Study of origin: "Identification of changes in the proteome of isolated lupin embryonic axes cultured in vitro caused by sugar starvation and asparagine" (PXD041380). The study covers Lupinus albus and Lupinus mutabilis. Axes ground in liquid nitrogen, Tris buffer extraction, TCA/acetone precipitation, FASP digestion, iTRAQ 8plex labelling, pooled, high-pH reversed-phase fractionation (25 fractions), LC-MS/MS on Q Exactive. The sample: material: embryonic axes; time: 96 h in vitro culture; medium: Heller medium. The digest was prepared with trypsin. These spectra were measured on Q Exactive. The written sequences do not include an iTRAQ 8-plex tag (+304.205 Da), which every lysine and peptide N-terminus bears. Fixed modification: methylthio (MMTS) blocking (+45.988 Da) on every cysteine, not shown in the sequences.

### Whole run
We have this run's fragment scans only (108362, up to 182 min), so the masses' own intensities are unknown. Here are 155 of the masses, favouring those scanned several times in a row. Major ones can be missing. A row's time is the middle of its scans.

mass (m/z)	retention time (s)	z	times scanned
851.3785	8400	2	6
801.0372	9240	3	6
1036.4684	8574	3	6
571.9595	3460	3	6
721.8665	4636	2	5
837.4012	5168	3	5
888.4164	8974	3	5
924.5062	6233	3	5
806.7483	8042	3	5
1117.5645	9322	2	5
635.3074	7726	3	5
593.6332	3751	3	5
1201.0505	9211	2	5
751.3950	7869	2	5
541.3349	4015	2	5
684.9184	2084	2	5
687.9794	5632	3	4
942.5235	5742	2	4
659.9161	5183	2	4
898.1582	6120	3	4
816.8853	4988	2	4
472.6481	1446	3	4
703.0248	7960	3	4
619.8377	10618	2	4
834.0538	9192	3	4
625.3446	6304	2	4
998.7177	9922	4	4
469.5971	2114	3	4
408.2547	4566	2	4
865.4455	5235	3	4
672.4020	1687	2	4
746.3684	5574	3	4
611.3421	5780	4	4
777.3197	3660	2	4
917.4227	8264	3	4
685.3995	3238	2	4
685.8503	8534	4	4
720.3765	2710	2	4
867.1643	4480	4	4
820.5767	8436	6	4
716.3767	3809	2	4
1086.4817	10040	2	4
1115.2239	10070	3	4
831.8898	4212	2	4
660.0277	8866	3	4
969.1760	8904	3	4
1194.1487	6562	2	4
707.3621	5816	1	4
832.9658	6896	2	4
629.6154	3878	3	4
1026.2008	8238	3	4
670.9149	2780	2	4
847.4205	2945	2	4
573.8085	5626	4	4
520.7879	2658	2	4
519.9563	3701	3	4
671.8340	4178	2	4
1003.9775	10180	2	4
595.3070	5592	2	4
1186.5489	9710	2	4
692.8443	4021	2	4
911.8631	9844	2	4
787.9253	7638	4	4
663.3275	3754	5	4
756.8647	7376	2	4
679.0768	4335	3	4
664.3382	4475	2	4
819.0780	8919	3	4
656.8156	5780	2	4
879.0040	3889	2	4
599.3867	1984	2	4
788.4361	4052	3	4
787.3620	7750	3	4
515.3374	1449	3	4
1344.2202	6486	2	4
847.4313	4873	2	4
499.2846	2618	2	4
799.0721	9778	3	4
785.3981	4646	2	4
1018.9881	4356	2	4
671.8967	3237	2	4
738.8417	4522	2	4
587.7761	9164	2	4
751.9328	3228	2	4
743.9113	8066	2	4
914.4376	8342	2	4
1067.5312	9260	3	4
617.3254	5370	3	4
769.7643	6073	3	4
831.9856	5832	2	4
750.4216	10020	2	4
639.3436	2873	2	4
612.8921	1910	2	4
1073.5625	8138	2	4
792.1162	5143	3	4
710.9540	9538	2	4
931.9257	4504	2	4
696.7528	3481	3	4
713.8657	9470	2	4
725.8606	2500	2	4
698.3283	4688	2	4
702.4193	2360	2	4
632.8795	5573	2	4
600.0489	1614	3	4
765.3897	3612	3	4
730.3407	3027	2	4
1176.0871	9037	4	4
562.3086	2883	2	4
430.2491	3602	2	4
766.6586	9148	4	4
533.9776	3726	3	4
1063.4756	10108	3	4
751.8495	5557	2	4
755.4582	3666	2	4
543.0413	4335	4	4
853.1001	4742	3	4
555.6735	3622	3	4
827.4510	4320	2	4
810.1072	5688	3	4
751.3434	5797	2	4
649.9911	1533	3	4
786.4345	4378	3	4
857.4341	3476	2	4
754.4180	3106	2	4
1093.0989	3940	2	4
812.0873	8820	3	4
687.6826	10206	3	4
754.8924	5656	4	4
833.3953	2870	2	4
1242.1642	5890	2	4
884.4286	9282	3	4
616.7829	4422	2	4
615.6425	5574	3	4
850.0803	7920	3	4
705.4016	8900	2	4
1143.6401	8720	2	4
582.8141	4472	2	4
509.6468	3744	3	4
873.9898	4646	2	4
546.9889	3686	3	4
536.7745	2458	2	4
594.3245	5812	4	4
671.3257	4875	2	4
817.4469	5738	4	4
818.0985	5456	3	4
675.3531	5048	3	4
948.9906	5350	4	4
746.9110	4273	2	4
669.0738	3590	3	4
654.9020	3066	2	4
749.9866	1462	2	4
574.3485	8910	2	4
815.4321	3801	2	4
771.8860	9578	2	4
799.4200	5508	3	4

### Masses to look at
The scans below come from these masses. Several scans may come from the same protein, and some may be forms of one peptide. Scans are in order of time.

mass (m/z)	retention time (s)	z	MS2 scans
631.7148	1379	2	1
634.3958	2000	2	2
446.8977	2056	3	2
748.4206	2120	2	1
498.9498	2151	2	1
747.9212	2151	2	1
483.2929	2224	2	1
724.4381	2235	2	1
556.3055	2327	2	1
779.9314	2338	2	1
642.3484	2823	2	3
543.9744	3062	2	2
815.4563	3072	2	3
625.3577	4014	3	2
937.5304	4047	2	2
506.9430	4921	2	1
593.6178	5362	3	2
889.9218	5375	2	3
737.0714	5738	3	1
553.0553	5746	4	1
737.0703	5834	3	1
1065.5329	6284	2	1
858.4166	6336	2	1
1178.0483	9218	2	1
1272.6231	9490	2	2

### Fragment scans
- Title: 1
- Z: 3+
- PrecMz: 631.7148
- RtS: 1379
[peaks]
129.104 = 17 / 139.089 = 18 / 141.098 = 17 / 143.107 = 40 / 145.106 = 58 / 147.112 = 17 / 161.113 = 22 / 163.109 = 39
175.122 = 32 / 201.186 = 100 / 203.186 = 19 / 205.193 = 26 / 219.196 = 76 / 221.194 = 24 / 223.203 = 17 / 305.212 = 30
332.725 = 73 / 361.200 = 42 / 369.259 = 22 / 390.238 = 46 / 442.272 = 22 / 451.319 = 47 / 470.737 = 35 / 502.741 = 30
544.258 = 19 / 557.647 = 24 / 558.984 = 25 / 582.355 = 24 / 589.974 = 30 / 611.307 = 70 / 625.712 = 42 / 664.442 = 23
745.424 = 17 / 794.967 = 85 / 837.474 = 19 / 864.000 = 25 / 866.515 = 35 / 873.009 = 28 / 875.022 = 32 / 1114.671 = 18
Proposed peptides: {"KVYDDGKR": 0.98}
Protein: Glutathione S-transferase (Lalb_Chr03g0031501, A0A6A4QSP8, Lupinus albus)
Explained peaks:
175.122  y1
664.442  y3
332.725  y3²⁺
390.238  y4²⁺
369.259  b1²⁺
1114.671  b4
625.712  p-H2O³⁺
305.212  tag ion

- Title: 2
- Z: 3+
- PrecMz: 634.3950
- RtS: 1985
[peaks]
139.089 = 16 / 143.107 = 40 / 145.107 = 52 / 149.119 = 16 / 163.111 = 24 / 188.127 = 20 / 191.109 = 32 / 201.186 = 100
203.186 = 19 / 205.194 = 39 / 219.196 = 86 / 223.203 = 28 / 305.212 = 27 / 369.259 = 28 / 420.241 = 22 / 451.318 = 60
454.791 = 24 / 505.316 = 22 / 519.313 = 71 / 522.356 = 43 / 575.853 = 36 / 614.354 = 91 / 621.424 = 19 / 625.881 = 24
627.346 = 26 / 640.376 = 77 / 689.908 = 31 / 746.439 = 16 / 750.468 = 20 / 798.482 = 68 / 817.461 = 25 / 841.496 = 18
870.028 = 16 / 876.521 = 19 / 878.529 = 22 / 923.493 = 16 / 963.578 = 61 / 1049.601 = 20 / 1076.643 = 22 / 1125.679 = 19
Proposed peptides: {"KGNEIEVAK at M+1": 0.99}
Protein: Glutathione S-transferase (Lalb_Chr03g0031501, A0A6A4QSP8, Lupinus albus)
Explained peaks:
451.318  y1
522.356  y2
621.424  y3
750.468  y4
369.259  b1²⁺
454.791  b3²⁺
519.313  b4²⁺
575.853  b5²⁺
640.376  b6²⁺
689.908  b7²⁺
305.212  tag ion

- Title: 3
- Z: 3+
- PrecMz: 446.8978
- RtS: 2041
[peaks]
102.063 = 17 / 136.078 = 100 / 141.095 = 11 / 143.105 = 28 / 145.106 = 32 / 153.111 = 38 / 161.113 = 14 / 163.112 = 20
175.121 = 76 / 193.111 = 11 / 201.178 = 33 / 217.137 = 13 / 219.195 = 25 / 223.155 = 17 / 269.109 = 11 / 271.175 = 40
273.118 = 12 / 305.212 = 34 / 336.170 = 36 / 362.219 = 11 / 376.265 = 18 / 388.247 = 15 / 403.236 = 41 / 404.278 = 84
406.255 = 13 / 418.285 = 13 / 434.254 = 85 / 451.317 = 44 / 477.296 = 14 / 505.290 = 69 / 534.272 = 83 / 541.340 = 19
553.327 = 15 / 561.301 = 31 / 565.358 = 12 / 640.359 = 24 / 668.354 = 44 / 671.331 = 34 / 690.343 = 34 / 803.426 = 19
Proposed peptides: {"EAYHMIDR": 0.99}
Protein: Putative peptidase S10, serine carboxypeptidase, alpha/Beta hydrolase (Lalb_Chr19g0139231, A0A6A4P373, Lupinus albus)
Explained peaks:
175.121  y1
403.236  y3
534.272  y4
671.331  y5
336.170  y5²⁺
434.254  b1
505.290  b2
668.354  b3
273.118  y2-NH3
193.111  y3-H2O²⁺
406.255  a1
477.296  a2
640.359  a3
269.109  internal HM
136.078  Imm-Y
305.212  tag ion

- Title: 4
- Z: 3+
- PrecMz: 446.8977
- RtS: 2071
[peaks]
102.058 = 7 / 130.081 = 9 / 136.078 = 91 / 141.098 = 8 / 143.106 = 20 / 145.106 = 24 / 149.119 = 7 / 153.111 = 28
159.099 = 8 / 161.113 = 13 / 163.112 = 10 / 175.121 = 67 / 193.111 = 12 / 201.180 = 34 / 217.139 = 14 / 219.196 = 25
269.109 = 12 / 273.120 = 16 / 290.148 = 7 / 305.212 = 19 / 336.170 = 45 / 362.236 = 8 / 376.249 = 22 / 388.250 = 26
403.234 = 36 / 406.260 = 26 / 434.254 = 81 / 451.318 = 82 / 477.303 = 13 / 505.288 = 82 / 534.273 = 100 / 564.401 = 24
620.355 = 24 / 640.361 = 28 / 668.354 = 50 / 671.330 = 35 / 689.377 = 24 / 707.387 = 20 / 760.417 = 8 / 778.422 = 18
The same precursor as scan 3. Recurring here: that scan's b1, b2, b3, y1, y3, y4, y5 and y5²⁺.
Proposed peptides: {"EAYHMIDR": 0.99}
Protein: Putative peptidase S10, serine carboxypeptidase, alpha/Beta hydrolase (Lalb_Chr19g0139231, A0A6A4P373, Lupinus albus)
Explained peaks:
175.121  y1
290.148  y2
403.234  y3
534.273  y4
671.330  y5
336.170  y5²⁺
434.254  b1
505.288  b2
668.354  b3
273.120  y2-NH3
193.111  y3-H2O²⁺
406.260  a1
477.303  a2
640.361  a3
269.109  internal HM
136.078  Imm-Y
305.212  tag ion

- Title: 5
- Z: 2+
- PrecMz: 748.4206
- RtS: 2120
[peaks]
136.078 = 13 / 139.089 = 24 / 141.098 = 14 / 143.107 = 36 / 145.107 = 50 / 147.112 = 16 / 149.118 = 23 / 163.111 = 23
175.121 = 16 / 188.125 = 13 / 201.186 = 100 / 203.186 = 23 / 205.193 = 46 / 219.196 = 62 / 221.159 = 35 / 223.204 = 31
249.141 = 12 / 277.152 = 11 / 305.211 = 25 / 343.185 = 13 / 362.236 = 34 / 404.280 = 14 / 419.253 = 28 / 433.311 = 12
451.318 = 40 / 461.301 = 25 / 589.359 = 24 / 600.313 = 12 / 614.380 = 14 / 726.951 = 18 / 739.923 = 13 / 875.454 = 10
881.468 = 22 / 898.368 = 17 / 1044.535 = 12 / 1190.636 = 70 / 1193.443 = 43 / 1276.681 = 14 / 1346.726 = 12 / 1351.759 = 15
Proposed peptides: {"GVQYEYK at M+1": 0.98}
Protein: Glutathione S-transferase (Lalb_Chr03g0031501, A0A6A4QSP8, Lupinus albus)
Explained peaks:
451.318  y1
614.380  y2
362.236  b1
461.301  b2
589.359  b3
881.468  b5
1044.535  b6
433.311  a2
136.078  Imm-Y
305.211  tag ion

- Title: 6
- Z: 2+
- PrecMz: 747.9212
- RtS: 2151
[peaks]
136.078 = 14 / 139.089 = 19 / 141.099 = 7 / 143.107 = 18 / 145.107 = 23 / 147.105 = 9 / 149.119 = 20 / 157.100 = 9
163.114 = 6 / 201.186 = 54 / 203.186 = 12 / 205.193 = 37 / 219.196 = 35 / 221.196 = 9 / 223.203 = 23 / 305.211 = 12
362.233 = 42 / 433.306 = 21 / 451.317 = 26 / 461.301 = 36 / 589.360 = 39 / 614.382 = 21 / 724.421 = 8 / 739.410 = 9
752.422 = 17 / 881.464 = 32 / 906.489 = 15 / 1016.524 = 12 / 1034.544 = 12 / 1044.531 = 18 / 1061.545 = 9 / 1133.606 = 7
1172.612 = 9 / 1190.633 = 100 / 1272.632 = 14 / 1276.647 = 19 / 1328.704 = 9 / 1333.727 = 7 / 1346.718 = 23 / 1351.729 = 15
Proposed peptides: {"GVQYEYK": 0.99}
Protein: Glutathione S-transferase (Lalb_Chr03g0031501, A0A6A4QSP8, Lupinus albus)
Explained peaks:
451.317  y1
614.382  y2
906.489  y4
1034.544  y5
1133.606  y6
362.233  b1
461.301  b2
589.360  b3
752.422  b4
881.464  b5
1044.531  b6
1016.524  y5-H2O
433.306  a2
739.410  p-NH3²⁺
305.211  tag ion

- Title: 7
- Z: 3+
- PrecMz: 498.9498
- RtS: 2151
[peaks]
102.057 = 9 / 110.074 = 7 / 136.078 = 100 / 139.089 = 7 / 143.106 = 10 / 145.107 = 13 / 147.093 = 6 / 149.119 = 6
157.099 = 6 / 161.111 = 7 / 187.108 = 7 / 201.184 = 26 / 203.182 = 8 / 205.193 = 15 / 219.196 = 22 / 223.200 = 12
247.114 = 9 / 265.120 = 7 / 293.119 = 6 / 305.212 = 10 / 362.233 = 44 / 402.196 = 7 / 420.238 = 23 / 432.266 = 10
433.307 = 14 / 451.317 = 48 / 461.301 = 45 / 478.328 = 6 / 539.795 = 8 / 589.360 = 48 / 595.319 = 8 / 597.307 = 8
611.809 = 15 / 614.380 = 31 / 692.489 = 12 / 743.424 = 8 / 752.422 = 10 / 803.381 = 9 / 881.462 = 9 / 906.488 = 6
Same neutral mass as scan 6, at another charge and at about the same time. The peaks in common include that scan's b1, b2, b3, b4, b5, y1, y2 and y4.
Proposed peptides: {"GVQYEYK": 0.98}
Protein: Glutathione S-transferase (Lalb_Chr03g0031501, A0A6A4QSP8, Lupinus albus)
Explained peaks:
451.317  y1
614.380  y2
743.424  y3
906.488  y4
362.233  b1
461.301  b2
589.360  b3
752.422  b4
881.462  b5
433.307  a2
305.212  tag ion

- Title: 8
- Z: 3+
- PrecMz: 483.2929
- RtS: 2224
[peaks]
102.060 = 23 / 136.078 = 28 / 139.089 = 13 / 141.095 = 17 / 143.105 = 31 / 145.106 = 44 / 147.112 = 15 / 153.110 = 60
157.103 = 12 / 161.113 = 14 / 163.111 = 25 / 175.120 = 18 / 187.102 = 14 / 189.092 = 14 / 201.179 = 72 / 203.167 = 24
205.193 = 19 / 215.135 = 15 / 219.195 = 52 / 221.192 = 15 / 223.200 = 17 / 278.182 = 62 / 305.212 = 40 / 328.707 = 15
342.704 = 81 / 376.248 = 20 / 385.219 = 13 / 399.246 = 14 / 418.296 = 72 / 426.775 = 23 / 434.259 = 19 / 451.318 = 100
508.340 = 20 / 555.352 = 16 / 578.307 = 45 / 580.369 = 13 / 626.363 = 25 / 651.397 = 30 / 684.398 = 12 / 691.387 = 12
Proposed peptides: {"LHEIAEK": 0.90}
Protein: Putative glutathione-regulated potassium-efflux system protein KefB (Lalb_Chr10g0097211, A0A6A5NXC5, Lupinus albus)
Explained peaks:
451.318  y1
580.369  y2
651.397  y3
418.296  b1
555.352  b2
278.182  b2²⁺
684.398  b3
342.704  b3²⁺
399.246  b4²⁺
305.212  tag ion

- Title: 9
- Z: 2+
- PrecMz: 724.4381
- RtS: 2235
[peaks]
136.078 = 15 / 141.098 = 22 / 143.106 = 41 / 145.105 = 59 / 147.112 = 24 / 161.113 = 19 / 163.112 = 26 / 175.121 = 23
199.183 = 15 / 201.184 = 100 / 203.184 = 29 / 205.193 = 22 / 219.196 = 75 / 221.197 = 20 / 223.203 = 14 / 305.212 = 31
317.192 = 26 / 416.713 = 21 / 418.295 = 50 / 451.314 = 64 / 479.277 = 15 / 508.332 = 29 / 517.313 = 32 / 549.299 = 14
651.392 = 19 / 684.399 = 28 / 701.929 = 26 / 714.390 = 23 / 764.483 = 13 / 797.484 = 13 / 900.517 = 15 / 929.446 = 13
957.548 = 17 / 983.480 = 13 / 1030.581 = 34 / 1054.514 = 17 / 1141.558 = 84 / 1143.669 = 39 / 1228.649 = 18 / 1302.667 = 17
The same neutral mass as scan 8, in a different charge state and at about the same time. Shared peaks include scan 8's b1, b3, y1 and y3.
Proposed peptides: {"LHEIAEK": 0.95}
Protein: Putative glutathione-regulated potassium-efflux system protein KefB (Lalb_Chr10g0097211, A0A6A5NXC5, Lupinus albus)
Explained peaks:
451.314  y1
651.392  y3
764.483  y4
1030.581  y6
418.295  b1
684.399  b3
797.484  b4
305.212  tag ion

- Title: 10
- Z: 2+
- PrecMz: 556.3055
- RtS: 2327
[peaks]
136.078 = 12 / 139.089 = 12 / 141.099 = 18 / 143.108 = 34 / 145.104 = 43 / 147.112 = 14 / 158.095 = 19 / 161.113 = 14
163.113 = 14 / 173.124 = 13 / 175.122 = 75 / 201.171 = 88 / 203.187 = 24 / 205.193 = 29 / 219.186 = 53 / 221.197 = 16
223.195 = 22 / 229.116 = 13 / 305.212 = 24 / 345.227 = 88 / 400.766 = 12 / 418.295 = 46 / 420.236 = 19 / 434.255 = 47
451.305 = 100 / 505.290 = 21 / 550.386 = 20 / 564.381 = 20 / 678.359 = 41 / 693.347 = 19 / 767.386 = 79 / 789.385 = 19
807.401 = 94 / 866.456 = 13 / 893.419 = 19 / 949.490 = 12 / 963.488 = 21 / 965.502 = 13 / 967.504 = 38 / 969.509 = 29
Proposed peptides: {"EAFDVAR": 0.99}
Protein: Putative GAT domain-containing protein (Lalb_Chr09g0320161, A0A6A5LJ76, Lupinus albus)
Explained peaks:
175.122  y1
345.227  y3
678.359  y6
434.255  b1
505.290  b2
767.386  b4
866.456  b5
158.095  y1-NH3
305.212  tag ion

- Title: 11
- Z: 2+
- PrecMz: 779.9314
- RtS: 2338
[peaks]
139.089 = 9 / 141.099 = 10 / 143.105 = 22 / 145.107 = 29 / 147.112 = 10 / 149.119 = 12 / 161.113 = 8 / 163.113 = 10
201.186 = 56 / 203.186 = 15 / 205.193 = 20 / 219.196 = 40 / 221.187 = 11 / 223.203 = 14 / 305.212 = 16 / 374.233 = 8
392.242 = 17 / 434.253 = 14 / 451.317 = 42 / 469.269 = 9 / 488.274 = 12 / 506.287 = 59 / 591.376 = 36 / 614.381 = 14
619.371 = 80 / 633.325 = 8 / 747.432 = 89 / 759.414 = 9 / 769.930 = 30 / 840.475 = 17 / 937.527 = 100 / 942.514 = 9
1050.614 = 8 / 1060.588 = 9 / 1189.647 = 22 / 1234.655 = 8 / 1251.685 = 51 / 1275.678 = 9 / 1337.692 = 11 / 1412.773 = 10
Proposed peptides: not identified

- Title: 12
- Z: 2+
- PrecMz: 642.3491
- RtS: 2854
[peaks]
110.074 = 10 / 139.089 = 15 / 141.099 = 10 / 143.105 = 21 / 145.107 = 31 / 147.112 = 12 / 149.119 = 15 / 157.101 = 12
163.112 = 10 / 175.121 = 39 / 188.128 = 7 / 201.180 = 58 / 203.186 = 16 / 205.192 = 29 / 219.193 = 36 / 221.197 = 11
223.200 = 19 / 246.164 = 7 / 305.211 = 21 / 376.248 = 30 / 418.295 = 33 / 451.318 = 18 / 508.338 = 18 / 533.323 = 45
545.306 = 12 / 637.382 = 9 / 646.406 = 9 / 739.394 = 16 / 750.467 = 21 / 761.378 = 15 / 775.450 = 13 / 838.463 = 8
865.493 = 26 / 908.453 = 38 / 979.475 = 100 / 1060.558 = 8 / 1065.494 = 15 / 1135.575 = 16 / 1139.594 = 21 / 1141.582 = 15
Proposed peptides: {"AFSEVAAER": 0.99}
Protein: Putative GAT domain-containing protein (Lalb_Chr09g0320161, A0A6A5LJ76, Lupinus albus)
Explained peaks:
175.121  y1
545.306  y5
761.378  y7
908.453  y8
376.248  b1
739.394  b4
838.463  b5
305.211  tag ion

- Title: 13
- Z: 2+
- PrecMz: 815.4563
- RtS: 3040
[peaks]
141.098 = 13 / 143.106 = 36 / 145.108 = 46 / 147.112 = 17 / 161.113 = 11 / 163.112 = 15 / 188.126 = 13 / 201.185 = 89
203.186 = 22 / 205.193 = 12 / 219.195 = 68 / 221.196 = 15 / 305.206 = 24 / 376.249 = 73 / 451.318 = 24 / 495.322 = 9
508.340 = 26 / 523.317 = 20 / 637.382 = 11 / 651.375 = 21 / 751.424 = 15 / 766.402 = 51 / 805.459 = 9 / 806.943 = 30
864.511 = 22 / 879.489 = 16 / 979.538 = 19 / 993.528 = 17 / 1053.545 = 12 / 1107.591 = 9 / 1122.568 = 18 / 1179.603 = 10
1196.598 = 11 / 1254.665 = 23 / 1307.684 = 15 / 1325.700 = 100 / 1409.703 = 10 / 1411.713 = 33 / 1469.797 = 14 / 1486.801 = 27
Proposed peptides: {"AFQDLNEGK": 0.99}
Protein: Enoyl reductase (ER) domain-containing protein (LLUT_LOCUS26287, A0AAV1XW38, Lupinus luteus)
Explained peaks:
451.318  y1
508.340  y2
637.382  y3
751.424  y4
864.511  y5
979.538  y6
1107.591  y7
1254.665  y8
376.249  b1
523.317  b2
651.375  b3
766.402  b4
879.489  b5
993.528  b6
1122.568  b7
1179.603  b8
495.322  a2
806.943  p-NH3²⁺

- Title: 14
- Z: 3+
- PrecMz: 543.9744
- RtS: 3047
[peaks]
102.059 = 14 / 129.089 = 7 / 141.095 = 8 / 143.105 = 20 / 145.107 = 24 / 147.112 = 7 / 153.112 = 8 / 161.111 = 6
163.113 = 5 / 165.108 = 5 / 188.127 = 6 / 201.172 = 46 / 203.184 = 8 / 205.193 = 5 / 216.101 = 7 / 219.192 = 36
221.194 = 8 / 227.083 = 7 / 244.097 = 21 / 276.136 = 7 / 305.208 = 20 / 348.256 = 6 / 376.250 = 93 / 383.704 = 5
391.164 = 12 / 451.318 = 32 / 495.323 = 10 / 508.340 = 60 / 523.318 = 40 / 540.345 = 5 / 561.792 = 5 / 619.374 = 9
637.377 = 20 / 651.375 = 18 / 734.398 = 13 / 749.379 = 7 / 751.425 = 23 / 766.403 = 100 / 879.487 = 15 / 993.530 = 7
The same neutral mass as scan 13, in a different charge state and at about the same time. Shared peaks include scan 13's b3, b4, b5, b6, y1, y2, y3 and y4.
Proposed peptides: {"AFQDLNEGK": 0.99}
Protein: Enoyl reductase (ER) domain-containing protein (LLUT_LOCUS26287, A0AAV1XW38, Lupinus luteus)
Explained peaks:
451.318  y1
508.340  y2
637.377  y3
751.425  y4
376.250  b1
523.318  b2
651.375  b3
766.403  b4
879.487  b5
993.530  b6
619.374  y3-H2O
734.398  y4-NH3
749.379  b4-NH3
348.256  a1
495.323  a2
276.136  internal FQ
391.164  internal FQD

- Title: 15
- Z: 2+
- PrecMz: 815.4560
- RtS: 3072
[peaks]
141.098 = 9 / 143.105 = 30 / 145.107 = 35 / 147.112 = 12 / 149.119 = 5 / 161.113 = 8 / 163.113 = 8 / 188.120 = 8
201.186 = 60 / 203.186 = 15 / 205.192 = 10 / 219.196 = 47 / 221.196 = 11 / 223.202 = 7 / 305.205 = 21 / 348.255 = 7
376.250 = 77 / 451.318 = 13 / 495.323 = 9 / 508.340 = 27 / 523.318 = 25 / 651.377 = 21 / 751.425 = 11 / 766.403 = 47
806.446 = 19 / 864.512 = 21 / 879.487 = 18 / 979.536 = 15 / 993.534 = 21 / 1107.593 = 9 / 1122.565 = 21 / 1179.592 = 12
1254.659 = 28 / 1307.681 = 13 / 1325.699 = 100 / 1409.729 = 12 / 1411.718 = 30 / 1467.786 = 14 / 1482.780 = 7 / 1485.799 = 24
Same precursor as scan 13. Recurring here: that scan's b8, y1, y2, y4, y5, y6, y7 and y8.
Proposed peptides: {"AFQDLNEGK": 0.99}
Protein: Enoyl reductase (ER) domain-containing protein (LLUT_LOCUS26287, A0AAV1XW38, Lupinus luteus)
Explained peaks:
451.318  y1
508.340  y2
751.425  y4
864.512  y5
979.536  y6
1107.593  y7
1254.659  y8
376.250  b1
523.318  b2
651.377  b3
766.403  b4
879.487  b5
993.534  b6
1122.565  b7
1179.592  b8
348.255  a1
495.323  a2
806.446  p-H2O²⁺

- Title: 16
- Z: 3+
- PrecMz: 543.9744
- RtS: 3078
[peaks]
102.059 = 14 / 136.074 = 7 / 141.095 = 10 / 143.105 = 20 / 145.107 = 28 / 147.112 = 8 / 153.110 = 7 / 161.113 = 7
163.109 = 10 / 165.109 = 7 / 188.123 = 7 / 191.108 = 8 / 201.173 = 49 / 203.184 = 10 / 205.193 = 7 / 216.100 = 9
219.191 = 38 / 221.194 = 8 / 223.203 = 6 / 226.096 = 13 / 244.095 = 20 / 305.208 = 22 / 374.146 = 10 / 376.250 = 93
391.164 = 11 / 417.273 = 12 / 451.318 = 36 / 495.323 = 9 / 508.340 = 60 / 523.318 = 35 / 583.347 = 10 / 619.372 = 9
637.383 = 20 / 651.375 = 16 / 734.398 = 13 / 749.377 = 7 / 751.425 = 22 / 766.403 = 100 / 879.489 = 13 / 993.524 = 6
Same precursor as scan 14. The peaks in common include scan 14's b3, b4, b5, b6, y1, y2, y3 and y4.
Proposed peptides: {"AFQDLNEGK": 0.99}
Protein: Enoyl reductase (ER) domain-containing protein (LLUT_LOCUS26287, A0AAV1XW38, Lupinus luteus)
Explained peaks:
451.318  y1
508.340  y2
637.383  y3
751.425  y4
376.250  b1
523.318  b2
651.375  b3
766.403  b4
879.489  b5
993.524  b6
619.372  y3-H2O
734.398  y4-NH3
749.377  b4-NH3
495.323  a2
216.100  internal QD-CO
244.095  internal QD
391.164  internal FQD

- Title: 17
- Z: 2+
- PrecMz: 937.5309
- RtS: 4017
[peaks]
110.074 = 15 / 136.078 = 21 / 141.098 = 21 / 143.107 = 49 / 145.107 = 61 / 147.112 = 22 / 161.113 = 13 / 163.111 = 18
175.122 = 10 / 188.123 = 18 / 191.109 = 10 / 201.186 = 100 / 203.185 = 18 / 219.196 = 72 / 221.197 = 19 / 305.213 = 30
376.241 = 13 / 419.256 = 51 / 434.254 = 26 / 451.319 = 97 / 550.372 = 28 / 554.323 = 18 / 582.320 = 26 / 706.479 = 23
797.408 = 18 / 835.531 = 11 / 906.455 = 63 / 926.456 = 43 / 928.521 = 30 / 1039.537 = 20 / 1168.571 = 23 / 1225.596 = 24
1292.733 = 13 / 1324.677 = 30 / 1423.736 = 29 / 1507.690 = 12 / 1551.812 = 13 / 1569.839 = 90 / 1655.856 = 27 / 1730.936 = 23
Proposed peptides: {"NYSGAELEGVVK": 0.99}
Protein: Vesicle-fusing ATPase (Lalb_Chr09g0327631, A0A6A4Q063, Lupinus albus)
Explained peaks:
451.319  y1
706.479  y4
835.531  y5
1292.733  y10
419.256  b1
582.320  b2
797.408  b5
926.456  b6
1039.537  b7
1168.571  b8
1225.596  b9
1324.677  b10
1423.736  b11
554.323  a2
928.521  p-H2O²⁺
136.078  Imm-Y
305.213  tag ion

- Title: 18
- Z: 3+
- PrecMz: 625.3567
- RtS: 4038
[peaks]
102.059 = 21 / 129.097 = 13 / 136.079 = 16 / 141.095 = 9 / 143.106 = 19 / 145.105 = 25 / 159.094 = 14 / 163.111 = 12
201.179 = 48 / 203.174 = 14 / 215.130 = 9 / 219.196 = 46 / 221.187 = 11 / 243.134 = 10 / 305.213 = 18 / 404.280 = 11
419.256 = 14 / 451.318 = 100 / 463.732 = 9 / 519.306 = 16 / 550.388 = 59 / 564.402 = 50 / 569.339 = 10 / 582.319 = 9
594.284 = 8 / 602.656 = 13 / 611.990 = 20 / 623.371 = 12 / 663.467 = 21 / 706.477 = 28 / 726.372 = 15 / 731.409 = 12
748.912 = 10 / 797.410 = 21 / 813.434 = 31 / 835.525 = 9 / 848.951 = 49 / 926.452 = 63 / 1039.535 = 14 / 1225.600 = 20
Same neutral mass as scan 17, at another charge and at about the same time. Shared peaks include that scan's b2, b5, b6, b7, b9, y1, y4 and y5.
Proposed peptides: {"NYSGAELEGVVK": 0.99}
Protein: Vesicle-fusing ATPase (Lalb_Chr09g0327631, A0A6A4Q063, Lupinus albus)
Explained peaks:
451.318  y1
550.388  y2
706.477  y4
835.525  y5
419.256  b1
582.319  b2
726.372  b4
797.410  b5
926.452  b6
1039.535  b7
1225.600  b9
243.134  internal EL
305.213  tag ion

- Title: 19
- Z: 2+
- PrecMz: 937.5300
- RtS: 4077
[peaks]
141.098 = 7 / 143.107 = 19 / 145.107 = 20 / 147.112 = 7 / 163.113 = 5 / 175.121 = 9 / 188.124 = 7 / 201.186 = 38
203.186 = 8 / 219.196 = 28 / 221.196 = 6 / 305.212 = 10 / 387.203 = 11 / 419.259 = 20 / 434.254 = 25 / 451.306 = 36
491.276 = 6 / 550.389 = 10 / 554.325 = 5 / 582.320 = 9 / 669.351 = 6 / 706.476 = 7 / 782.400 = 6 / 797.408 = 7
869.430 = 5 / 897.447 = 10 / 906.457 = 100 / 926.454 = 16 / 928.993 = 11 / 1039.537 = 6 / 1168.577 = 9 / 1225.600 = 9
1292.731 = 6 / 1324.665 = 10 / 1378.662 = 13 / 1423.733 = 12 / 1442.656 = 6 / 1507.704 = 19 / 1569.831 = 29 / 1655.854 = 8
Same precursor as scan 17. The peaks in common include that scan's b6, b7, b8, b9, b10, b11, y4 and y10.
Proposed peptides: {"NYSGAELEGVVK": 0.99}
Protein: Vesicle-fusing ATPase (Lalb_Chr09g0327631, A0A6A4Q063, Lupinus albus)
Explained peaks:
550.389  y2
706.476  y4
1292.731  y10
419.259  b1
582.320  b2
669.351  b3
797.408  b5
926.454  b6
1039.537  b7
1168.577  b8
1225.600  b9
1324.665  b10
1423.733  b11
554.325  a2
305.212  tag ion

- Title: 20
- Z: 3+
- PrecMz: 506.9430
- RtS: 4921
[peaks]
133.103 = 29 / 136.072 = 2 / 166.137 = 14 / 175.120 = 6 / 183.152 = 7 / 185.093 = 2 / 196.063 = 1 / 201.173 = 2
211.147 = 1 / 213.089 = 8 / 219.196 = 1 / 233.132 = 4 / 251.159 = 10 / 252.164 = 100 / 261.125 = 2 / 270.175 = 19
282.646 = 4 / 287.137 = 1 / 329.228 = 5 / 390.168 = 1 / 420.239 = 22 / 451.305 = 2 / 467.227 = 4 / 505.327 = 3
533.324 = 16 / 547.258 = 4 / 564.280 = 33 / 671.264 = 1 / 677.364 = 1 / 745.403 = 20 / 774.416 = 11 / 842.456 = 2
Proposed peptides: {"DLPDPIPYER": 0.99}
Protein: Glycosyltransferase (Lalb_Chr13g0290531, A0A6A4PH59, Lupinus albus)
Explained peaks:
175.120  y1
467.227  y3
564.280  y4
282.646  y4²⁺
677.364  y5
774.416  y6
420.239  b1
533.324  b2
745.403  b4
842.456  b5
287.137  y2-NH3
547.258  y4-NH3
505.327  a2
390.168  internal PYE

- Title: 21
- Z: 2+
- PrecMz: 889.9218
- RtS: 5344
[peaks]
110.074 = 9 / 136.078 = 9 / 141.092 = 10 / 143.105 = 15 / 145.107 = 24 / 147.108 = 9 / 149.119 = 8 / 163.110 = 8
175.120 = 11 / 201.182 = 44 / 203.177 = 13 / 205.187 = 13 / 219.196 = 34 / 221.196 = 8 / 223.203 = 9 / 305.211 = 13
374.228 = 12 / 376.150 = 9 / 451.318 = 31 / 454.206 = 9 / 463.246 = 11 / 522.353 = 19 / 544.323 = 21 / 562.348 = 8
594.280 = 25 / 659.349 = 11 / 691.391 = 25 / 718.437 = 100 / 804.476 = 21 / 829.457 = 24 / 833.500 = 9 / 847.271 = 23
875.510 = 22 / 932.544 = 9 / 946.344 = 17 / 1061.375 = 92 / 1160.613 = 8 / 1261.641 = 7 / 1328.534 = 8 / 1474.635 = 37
Proposed peptides: {"CCDEVDPVAK": 0.99}
Protein: shikimate dehydrogenase (NADP(+)) (Lalb_Chr16g0383431, A0A6A4PCU9, Lupinus albus)
Explained peaks:
451.318  y1
522.353  y2
833.500  y5
454.206  b1
847.271  b4
946.344  b5
1061.375  b6
1328.534  b9
305.211  tag ion

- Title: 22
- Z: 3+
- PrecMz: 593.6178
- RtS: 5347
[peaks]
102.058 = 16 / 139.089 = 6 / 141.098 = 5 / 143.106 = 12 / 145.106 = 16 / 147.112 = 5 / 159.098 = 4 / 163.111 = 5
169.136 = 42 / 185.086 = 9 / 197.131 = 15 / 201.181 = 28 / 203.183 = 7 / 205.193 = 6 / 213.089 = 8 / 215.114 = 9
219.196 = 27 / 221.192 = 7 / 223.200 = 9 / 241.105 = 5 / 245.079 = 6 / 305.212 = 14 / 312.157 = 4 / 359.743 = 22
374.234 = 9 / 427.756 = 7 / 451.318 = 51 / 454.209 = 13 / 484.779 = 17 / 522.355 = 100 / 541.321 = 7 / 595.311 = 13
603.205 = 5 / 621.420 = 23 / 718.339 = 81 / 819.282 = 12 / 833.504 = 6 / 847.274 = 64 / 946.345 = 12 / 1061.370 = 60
Same neutral mass as scan 21, at another charge and at about the same time. Shared peaks include that scan's b1, b4, b5, b6, y1, y2 and y5.
Proposed peptides: {"CCDEVDPVAK": 0.99}
Protein: shikimate dehydrogenase (NADP(+)) (Lalb_Chr16g0383431, A0A6A4PCU9, Lupinus albus)
Explained peaks:
451.318  y1
522.355  y2
621.420  y3
359.743  y4²⁺
833.504  y5
454.209  b1
603.205  b2
847.274  b4
946.345  b5
1061.370  b6
819.282  a4
245.079  internal DE
312.157  internal VDP
305.212  tag ion

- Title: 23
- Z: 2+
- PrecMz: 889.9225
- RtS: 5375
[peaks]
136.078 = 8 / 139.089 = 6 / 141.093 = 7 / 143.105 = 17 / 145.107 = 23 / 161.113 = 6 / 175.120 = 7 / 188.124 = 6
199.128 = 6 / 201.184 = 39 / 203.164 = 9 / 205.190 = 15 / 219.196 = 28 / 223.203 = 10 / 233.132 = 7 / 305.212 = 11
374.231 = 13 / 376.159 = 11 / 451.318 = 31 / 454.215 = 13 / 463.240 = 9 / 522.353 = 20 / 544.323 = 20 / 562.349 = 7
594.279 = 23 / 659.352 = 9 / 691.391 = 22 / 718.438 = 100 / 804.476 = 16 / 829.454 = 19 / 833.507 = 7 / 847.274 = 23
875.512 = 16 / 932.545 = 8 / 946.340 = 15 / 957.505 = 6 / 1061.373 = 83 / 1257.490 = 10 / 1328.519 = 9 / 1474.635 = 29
The same neutral mass as scan 22, in a different charge state and at about the same time. Recurring here: that scan's b1, b4, b5, b6, y1, y2 and y5.
Proposed peptides: {"CCDEVDPVAK": 0.99}
Protein: shikimate dehydrogenase (NADP(+)) (Lalb_Chr16g0383431, A0A6A4PCU9, Lupinus albus)
Explained peaks:
451.318  y1
522.353  y2
833.507  y5
454.215  b1
847.274  b4
946.340  b5
1061.373  b6
1257.490  b8
1328.519  b9
305.212  tag ion

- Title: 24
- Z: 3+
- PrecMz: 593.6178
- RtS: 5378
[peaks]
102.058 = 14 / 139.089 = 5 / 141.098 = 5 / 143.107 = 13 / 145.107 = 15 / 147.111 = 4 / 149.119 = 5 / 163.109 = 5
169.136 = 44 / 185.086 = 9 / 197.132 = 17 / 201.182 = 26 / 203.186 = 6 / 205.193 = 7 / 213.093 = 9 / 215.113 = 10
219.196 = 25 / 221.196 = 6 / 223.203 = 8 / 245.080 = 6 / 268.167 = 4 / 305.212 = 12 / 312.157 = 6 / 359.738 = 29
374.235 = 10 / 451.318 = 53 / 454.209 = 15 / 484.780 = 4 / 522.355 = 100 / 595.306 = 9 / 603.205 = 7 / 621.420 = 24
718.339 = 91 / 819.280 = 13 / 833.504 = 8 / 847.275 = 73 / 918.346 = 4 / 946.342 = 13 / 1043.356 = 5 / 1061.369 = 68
The same precursor as scan 22. Shared peaks include that scan's b4, b5, b6, y1, y2, y3, y4²⁺ and y5.
Proposed peptides: {"CCDEVDPVAK": 0.99}
Protein: shikimate dehydrogenase (NADP(+)) (Lalb_Chr16g0383431, A0A6A4PCU9, Lupinus albus)
Explained peaks:
451.318  y1
522.355  y2
621.420  y3
359.738  y4²⁺
833.504  y5
454.209  b1
603.205  b2
847.275  b4
946.342  b5
1061.369  b6
1043.356  b6-H2O
819.280  a4
918.346  a5
268.167  internal PVA
312.157  internal VDP
305.212  tag ion

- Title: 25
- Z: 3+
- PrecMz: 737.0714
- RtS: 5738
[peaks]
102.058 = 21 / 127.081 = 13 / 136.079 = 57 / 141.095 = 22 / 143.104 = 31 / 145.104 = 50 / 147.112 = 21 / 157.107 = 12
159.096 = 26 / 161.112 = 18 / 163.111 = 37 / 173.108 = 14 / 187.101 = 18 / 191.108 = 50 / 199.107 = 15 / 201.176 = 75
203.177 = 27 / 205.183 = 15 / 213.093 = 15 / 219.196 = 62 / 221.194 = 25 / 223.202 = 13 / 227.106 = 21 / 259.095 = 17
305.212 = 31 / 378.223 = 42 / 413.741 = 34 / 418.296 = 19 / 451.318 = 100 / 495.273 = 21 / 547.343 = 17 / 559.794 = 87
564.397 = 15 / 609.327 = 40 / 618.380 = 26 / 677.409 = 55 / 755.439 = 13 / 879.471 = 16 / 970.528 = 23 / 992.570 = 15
Proposed peptides: {"ELAHAYEVLSDPEK": 0.98}
Protein: Putative terminal organelle assembly protein TopJ (Lalb_Chr03g0028491, A0A6A5PL40, Lupinus albus)
Explained peaks:
451.318  y1
677.409  y3
879.471  y5
992.570  y6
547.343  b2
618.380  b3
755.439  b4
378.223  b4²⁺
413.741  b5²⁺
495.273  b6²⁺
559.794  b7²⁺
609.327  b8²⁺
305.212  tag ion

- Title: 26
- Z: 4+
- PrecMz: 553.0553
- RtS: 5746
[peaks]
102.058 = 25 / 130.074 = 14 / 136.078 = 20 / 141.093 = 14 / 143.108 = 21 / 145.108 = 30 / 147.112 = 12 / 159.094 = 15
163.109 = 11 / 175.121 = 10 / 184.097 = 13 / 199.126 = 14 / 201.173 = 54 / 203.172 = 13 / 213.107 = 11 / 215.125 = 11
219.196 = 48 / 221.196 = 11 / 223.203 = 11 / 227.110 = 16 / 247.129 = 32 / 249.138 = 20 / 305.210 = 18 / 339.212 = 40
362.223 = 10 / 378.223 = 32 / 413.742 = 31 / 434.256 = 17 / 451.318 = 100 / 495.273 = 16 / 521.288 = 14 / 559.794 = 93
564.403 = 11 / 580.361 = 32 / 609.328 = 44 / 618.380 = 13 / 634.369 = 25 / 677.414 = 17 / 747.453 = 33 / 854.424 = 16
The same neutral mass as scan 25, at another charge and at about the same time. Shared peaks include that scan's b3, b4²⁺, b5²⁺, b6²⁺, b7²⁺, b8²⁺, y1 and y3.
Proposed peptides: {"ELAHAYEVLSDPEK": 0.99}
Protein: Putative terminal organelle assembly protein TopJ (Lalb_Chr03g0028491, A0A6A5PL40, Lupinus albus)
Explained peaks:
451.318  y1
580.361  y2
677.414  y3
339.212  y3²⁺
434.256  b1
618.380  b3
378.223  b4²⁺
413.742  b5²⁺
495.273  b6²⁺
559.794  b7²⁺
609.328  b8²⁺
136.078  Imm-Y

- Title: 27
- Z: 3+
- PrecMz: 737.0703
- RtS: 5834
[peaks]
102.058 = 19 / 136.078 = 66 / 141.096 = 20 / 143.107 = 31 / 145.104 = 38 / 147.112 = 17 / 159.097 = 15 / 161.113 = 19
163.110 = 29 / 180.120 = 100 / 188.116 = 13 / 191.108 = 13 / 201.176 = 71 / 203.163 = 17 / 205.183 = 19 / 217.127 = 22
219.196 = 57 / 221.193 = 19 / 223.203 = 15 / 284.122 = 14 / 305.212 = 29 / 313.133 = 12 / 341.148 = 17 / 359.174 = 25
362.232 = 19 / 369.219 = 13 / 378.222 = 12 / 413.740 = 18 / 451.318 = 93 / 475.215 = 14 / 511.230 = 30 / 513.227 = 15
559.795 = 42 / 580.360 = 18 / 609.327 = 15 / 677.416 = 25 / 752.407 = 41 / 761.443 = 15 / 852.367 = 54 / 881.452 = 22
The same neutral mass as scan 26, in a different charge state. The peaks in common include scan 26's b4²⁺, b5²⁺, b7²⁺, b8²⁺, y1, y2 and y3.
Proposed peptides: {"ELAHAYEVLSDPEK": 0.99}
Protein: Putative terminal organelle assembly protein TopJ (Lalb_Chr03g0028491, A0A6A5PL40, Lupinus albus)
Explained peaks:
451.318  y1
580.360  y2
677.416  y3
378.222  b4²⁺
413.740  b5²⁺
559.795  b7²⁺
609.327  b8²⁺
369.219  b4-H2O²⁺
136.078  Imm-Y
305.212  tag ion

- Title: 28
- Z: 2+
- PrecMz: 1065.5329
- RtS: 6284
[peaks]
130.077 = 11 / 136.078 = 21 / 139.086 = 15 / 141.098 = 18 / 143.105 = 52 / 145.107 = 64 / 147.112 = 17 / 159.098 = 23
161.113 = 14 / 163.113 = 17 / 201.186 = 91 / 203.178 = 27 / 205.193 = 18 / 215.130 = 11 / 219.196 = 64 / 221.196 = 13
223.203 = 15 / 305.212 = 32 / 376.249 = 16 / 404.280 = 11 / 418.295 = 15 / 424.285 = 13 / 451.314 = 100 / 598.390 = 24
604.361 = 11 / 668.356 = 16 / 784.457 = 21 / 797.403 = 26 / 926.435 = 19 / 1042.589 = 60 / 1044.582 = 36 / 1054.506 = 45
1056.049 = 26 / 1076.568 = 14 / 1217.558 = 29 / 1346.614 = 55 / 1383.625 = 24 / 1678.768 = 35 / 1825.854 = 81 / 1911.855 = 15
Proposed peptides: {"FSEEEQYEWFK": 0.99}
Protein: EEF1A lysine methyltransferase 4 (Lalb_Chr01g0002781, A0A6A4R505, Lupinus albus)
Explained peaks:
451.314  y1
598.390  y2
784.457  y3
1076.568  y5
1678.768  y10
668.356  b3
797.403  b4
926.435  b5
1054.506  b6
1217.558  b7
1346.614  b8
424.285  a1
136.078  Imm-Y
305.212  tag ion

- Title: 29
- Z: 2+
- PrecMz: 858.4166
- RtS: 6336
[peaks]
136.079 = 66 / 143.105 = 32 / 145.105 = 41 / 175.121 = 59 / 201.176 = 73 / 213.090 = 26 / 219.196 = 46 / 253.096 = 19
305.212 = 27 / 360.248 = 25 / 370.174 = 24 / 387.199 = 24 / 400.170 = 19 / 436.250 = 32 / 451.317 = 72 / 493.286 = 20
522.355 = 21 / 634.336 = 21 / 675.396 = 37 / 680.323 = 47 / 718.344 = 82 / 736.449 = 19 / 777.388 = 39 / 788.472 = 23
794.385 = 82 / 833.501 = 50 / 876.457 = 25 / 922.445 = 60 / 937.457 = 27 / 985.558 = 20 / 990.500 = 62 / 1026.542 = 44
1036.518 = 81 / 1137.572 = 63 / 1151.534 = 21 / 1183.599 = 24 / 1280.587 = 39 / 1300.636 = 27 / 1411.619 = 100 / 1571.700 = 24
Proposed peptides: {"MEDLEPFYPDR": 0.99}
Protein: signal-recognition-particle GTPase (Lalb_Chr25g0288291, A0A6A4N0S3, Lupinus albus)
Explained peaks:
175.121  y1
387.199  y3
794.385  y6
1036.518  y8
1151.534  y9
1280.587  y10
436.250  b1
680.323  b3
922.445  b5
370.174  y3-NH3
305.212  tag ion

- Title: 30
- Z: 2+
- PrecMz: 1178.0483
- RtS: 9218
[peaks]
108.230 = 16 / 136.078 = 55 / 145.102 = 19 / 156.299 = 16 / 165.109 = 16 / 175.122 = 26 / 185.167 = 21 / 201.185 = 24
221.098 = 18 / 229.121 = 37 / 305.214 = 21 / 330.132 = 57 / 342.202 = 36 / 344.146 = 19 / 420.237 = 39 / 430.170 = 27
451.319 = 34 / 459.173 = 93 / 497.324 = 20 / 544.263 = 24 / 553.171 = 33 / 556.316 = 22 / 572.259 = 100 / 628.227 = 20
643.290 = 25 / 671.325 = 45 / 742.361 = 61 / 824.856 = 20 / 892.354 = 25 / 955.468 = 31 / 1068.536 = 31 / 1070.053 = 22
Proposed peptides: not identified

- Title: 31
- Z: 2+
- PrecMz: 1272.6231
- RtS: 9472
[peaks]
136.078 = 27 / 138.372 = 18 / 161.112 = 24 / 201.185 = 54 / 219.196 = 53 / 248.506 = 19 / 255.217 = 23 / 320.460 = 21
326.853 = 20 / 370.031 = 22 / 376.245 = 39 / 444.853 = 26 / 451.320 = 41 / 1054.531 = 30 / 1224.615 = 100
Proposed peptides: unknown

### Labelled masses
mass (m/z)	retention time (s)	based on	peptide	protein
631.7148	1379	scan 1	KVYDDGKR	Glutathione S-transferase (A0A6A4QSP8)
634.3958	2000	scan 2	KGNEIEVAK at M+1	Glutathione S-transferase (A0A6A4QSP8)
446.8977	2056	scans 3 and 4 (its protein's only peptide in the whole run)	EAYHMIDR	Putative peptidase S10, serine carboxypeptidase, alpha/Beta hydrolase (A0A6A4P373) (rests on one peptide)
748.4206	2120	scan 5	GVQYEYK at M+1	Glutathione S-transferase (A0A6A4QSP8)
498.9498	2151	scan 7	GVQYEYK	Glutathione S-transferase (A0A6A4QSP8)
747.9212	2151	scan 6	GVQYEYK	Glutathione S-transferase (A0A6A4QSP8)
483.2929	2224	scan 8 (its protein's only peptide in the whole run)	LHEIAEK	Putative glutathione-regulated potassium-efflux system protein KefB (A0A6A5NXC5) (rests on one peptide)
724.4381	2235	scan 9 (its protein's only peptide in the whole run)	LHEIAEK	Putative glutathione-regulated potassium-efflux system protein KefB (A0A6A5NXC5) (rests on one peptide)
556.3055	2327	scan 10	EAFDVAR	Putative GAT domain-containing protein (A0A6A5LJ76)
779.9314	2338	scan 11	unknown	-
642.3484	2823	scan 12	AFSEVAAER	Putative GAT domain-containing protein (A0A6A5LJ76)
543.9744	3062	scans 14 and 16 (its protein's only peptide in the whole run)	AFQDLNEGK	Enoyl reductase (ER) domain-containing protein (A0AAV1XW38) (rests on one peptide)
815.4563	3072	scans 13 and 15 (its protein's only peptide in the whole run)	AFQDLNEGK	Enoyl reductase (ER) domain-containing protein (A0AAV1XW38) (rests on one peptide)
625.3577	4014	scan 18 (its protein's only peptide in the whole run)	NYSGAELEGVVK	Vesicle-fusing ATPase (A0A6A4Q063) (rests on one peptide)
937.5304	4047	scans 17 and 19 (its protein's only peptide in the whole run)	NYSGAELEGVVK	Vesicle-fusing ATPase (A0A6A4Q063) (rests on one peptide)
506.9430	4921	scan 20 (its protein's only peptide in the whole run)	DLPDPIPYER	Glycosyltransferase (A0A6A4PH59) (rests on one peptide)
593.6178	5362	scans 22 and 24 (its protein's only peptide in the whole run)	CCDEVDPVAK	shikimate dehydrogenase (NADP(+)) (A0A6A4PCU9) (rests on one peptide)
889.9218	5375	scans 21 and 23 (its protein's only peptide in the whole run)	CCDEVDPVAK	shikimate dehydrogenase (NADP(+)) (A0A6A4PCU9) (rests on one peptide)
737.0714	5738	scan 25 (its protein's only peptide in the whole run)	ELAHAYEVLSDPEK	Putative terminal organelle assembly protein TopJ (A0A6A5PL40) (rests on one peptide)
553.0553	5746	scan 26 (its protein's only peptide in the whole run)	ELAHAYEVLSDPEK	Putative terminal organelle assembly protein TopJ (A0A6A5PL40) (rests on one peptide)
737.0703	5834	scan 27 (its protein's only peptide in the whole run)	ELAHAYEVLSDPEK	Putative terminal organelle assembly protein TopJ (A0A6A5PL40) (rests on one peptide)
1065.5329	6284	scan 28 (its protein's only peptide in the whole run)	FSEEEQYEWFK	EEF1A lysine methyltransferase 4 (A0A6A4R505) (rests on one peptide)
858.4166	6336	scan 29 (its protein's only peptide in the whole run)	MEDLEPFYPDR	signal-recognition-particle GTPase (A0A6A4N0S3) (rests on one peptide)
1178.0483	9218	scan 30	unknown	-
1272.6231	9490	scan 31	unknown	-

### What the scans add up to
- Scans 1, 2, 5, 6 and 7: 3 peptides of Glutathione S-transferase (Lalb_Chr03g0031501, A0A6A4QSP8, Lupinus albus). These scans cover residues 27-33, 105-112 and 117-125 of its 219 residues.
- Scans 10 and 12: 2 peptides of Putative GAT domain-containing protein (Lalb_Chr09g0320161, A0A6A5LJ76, Lupinus albus). These scans cover residues 120-128 and 237-243 of its 410 residues.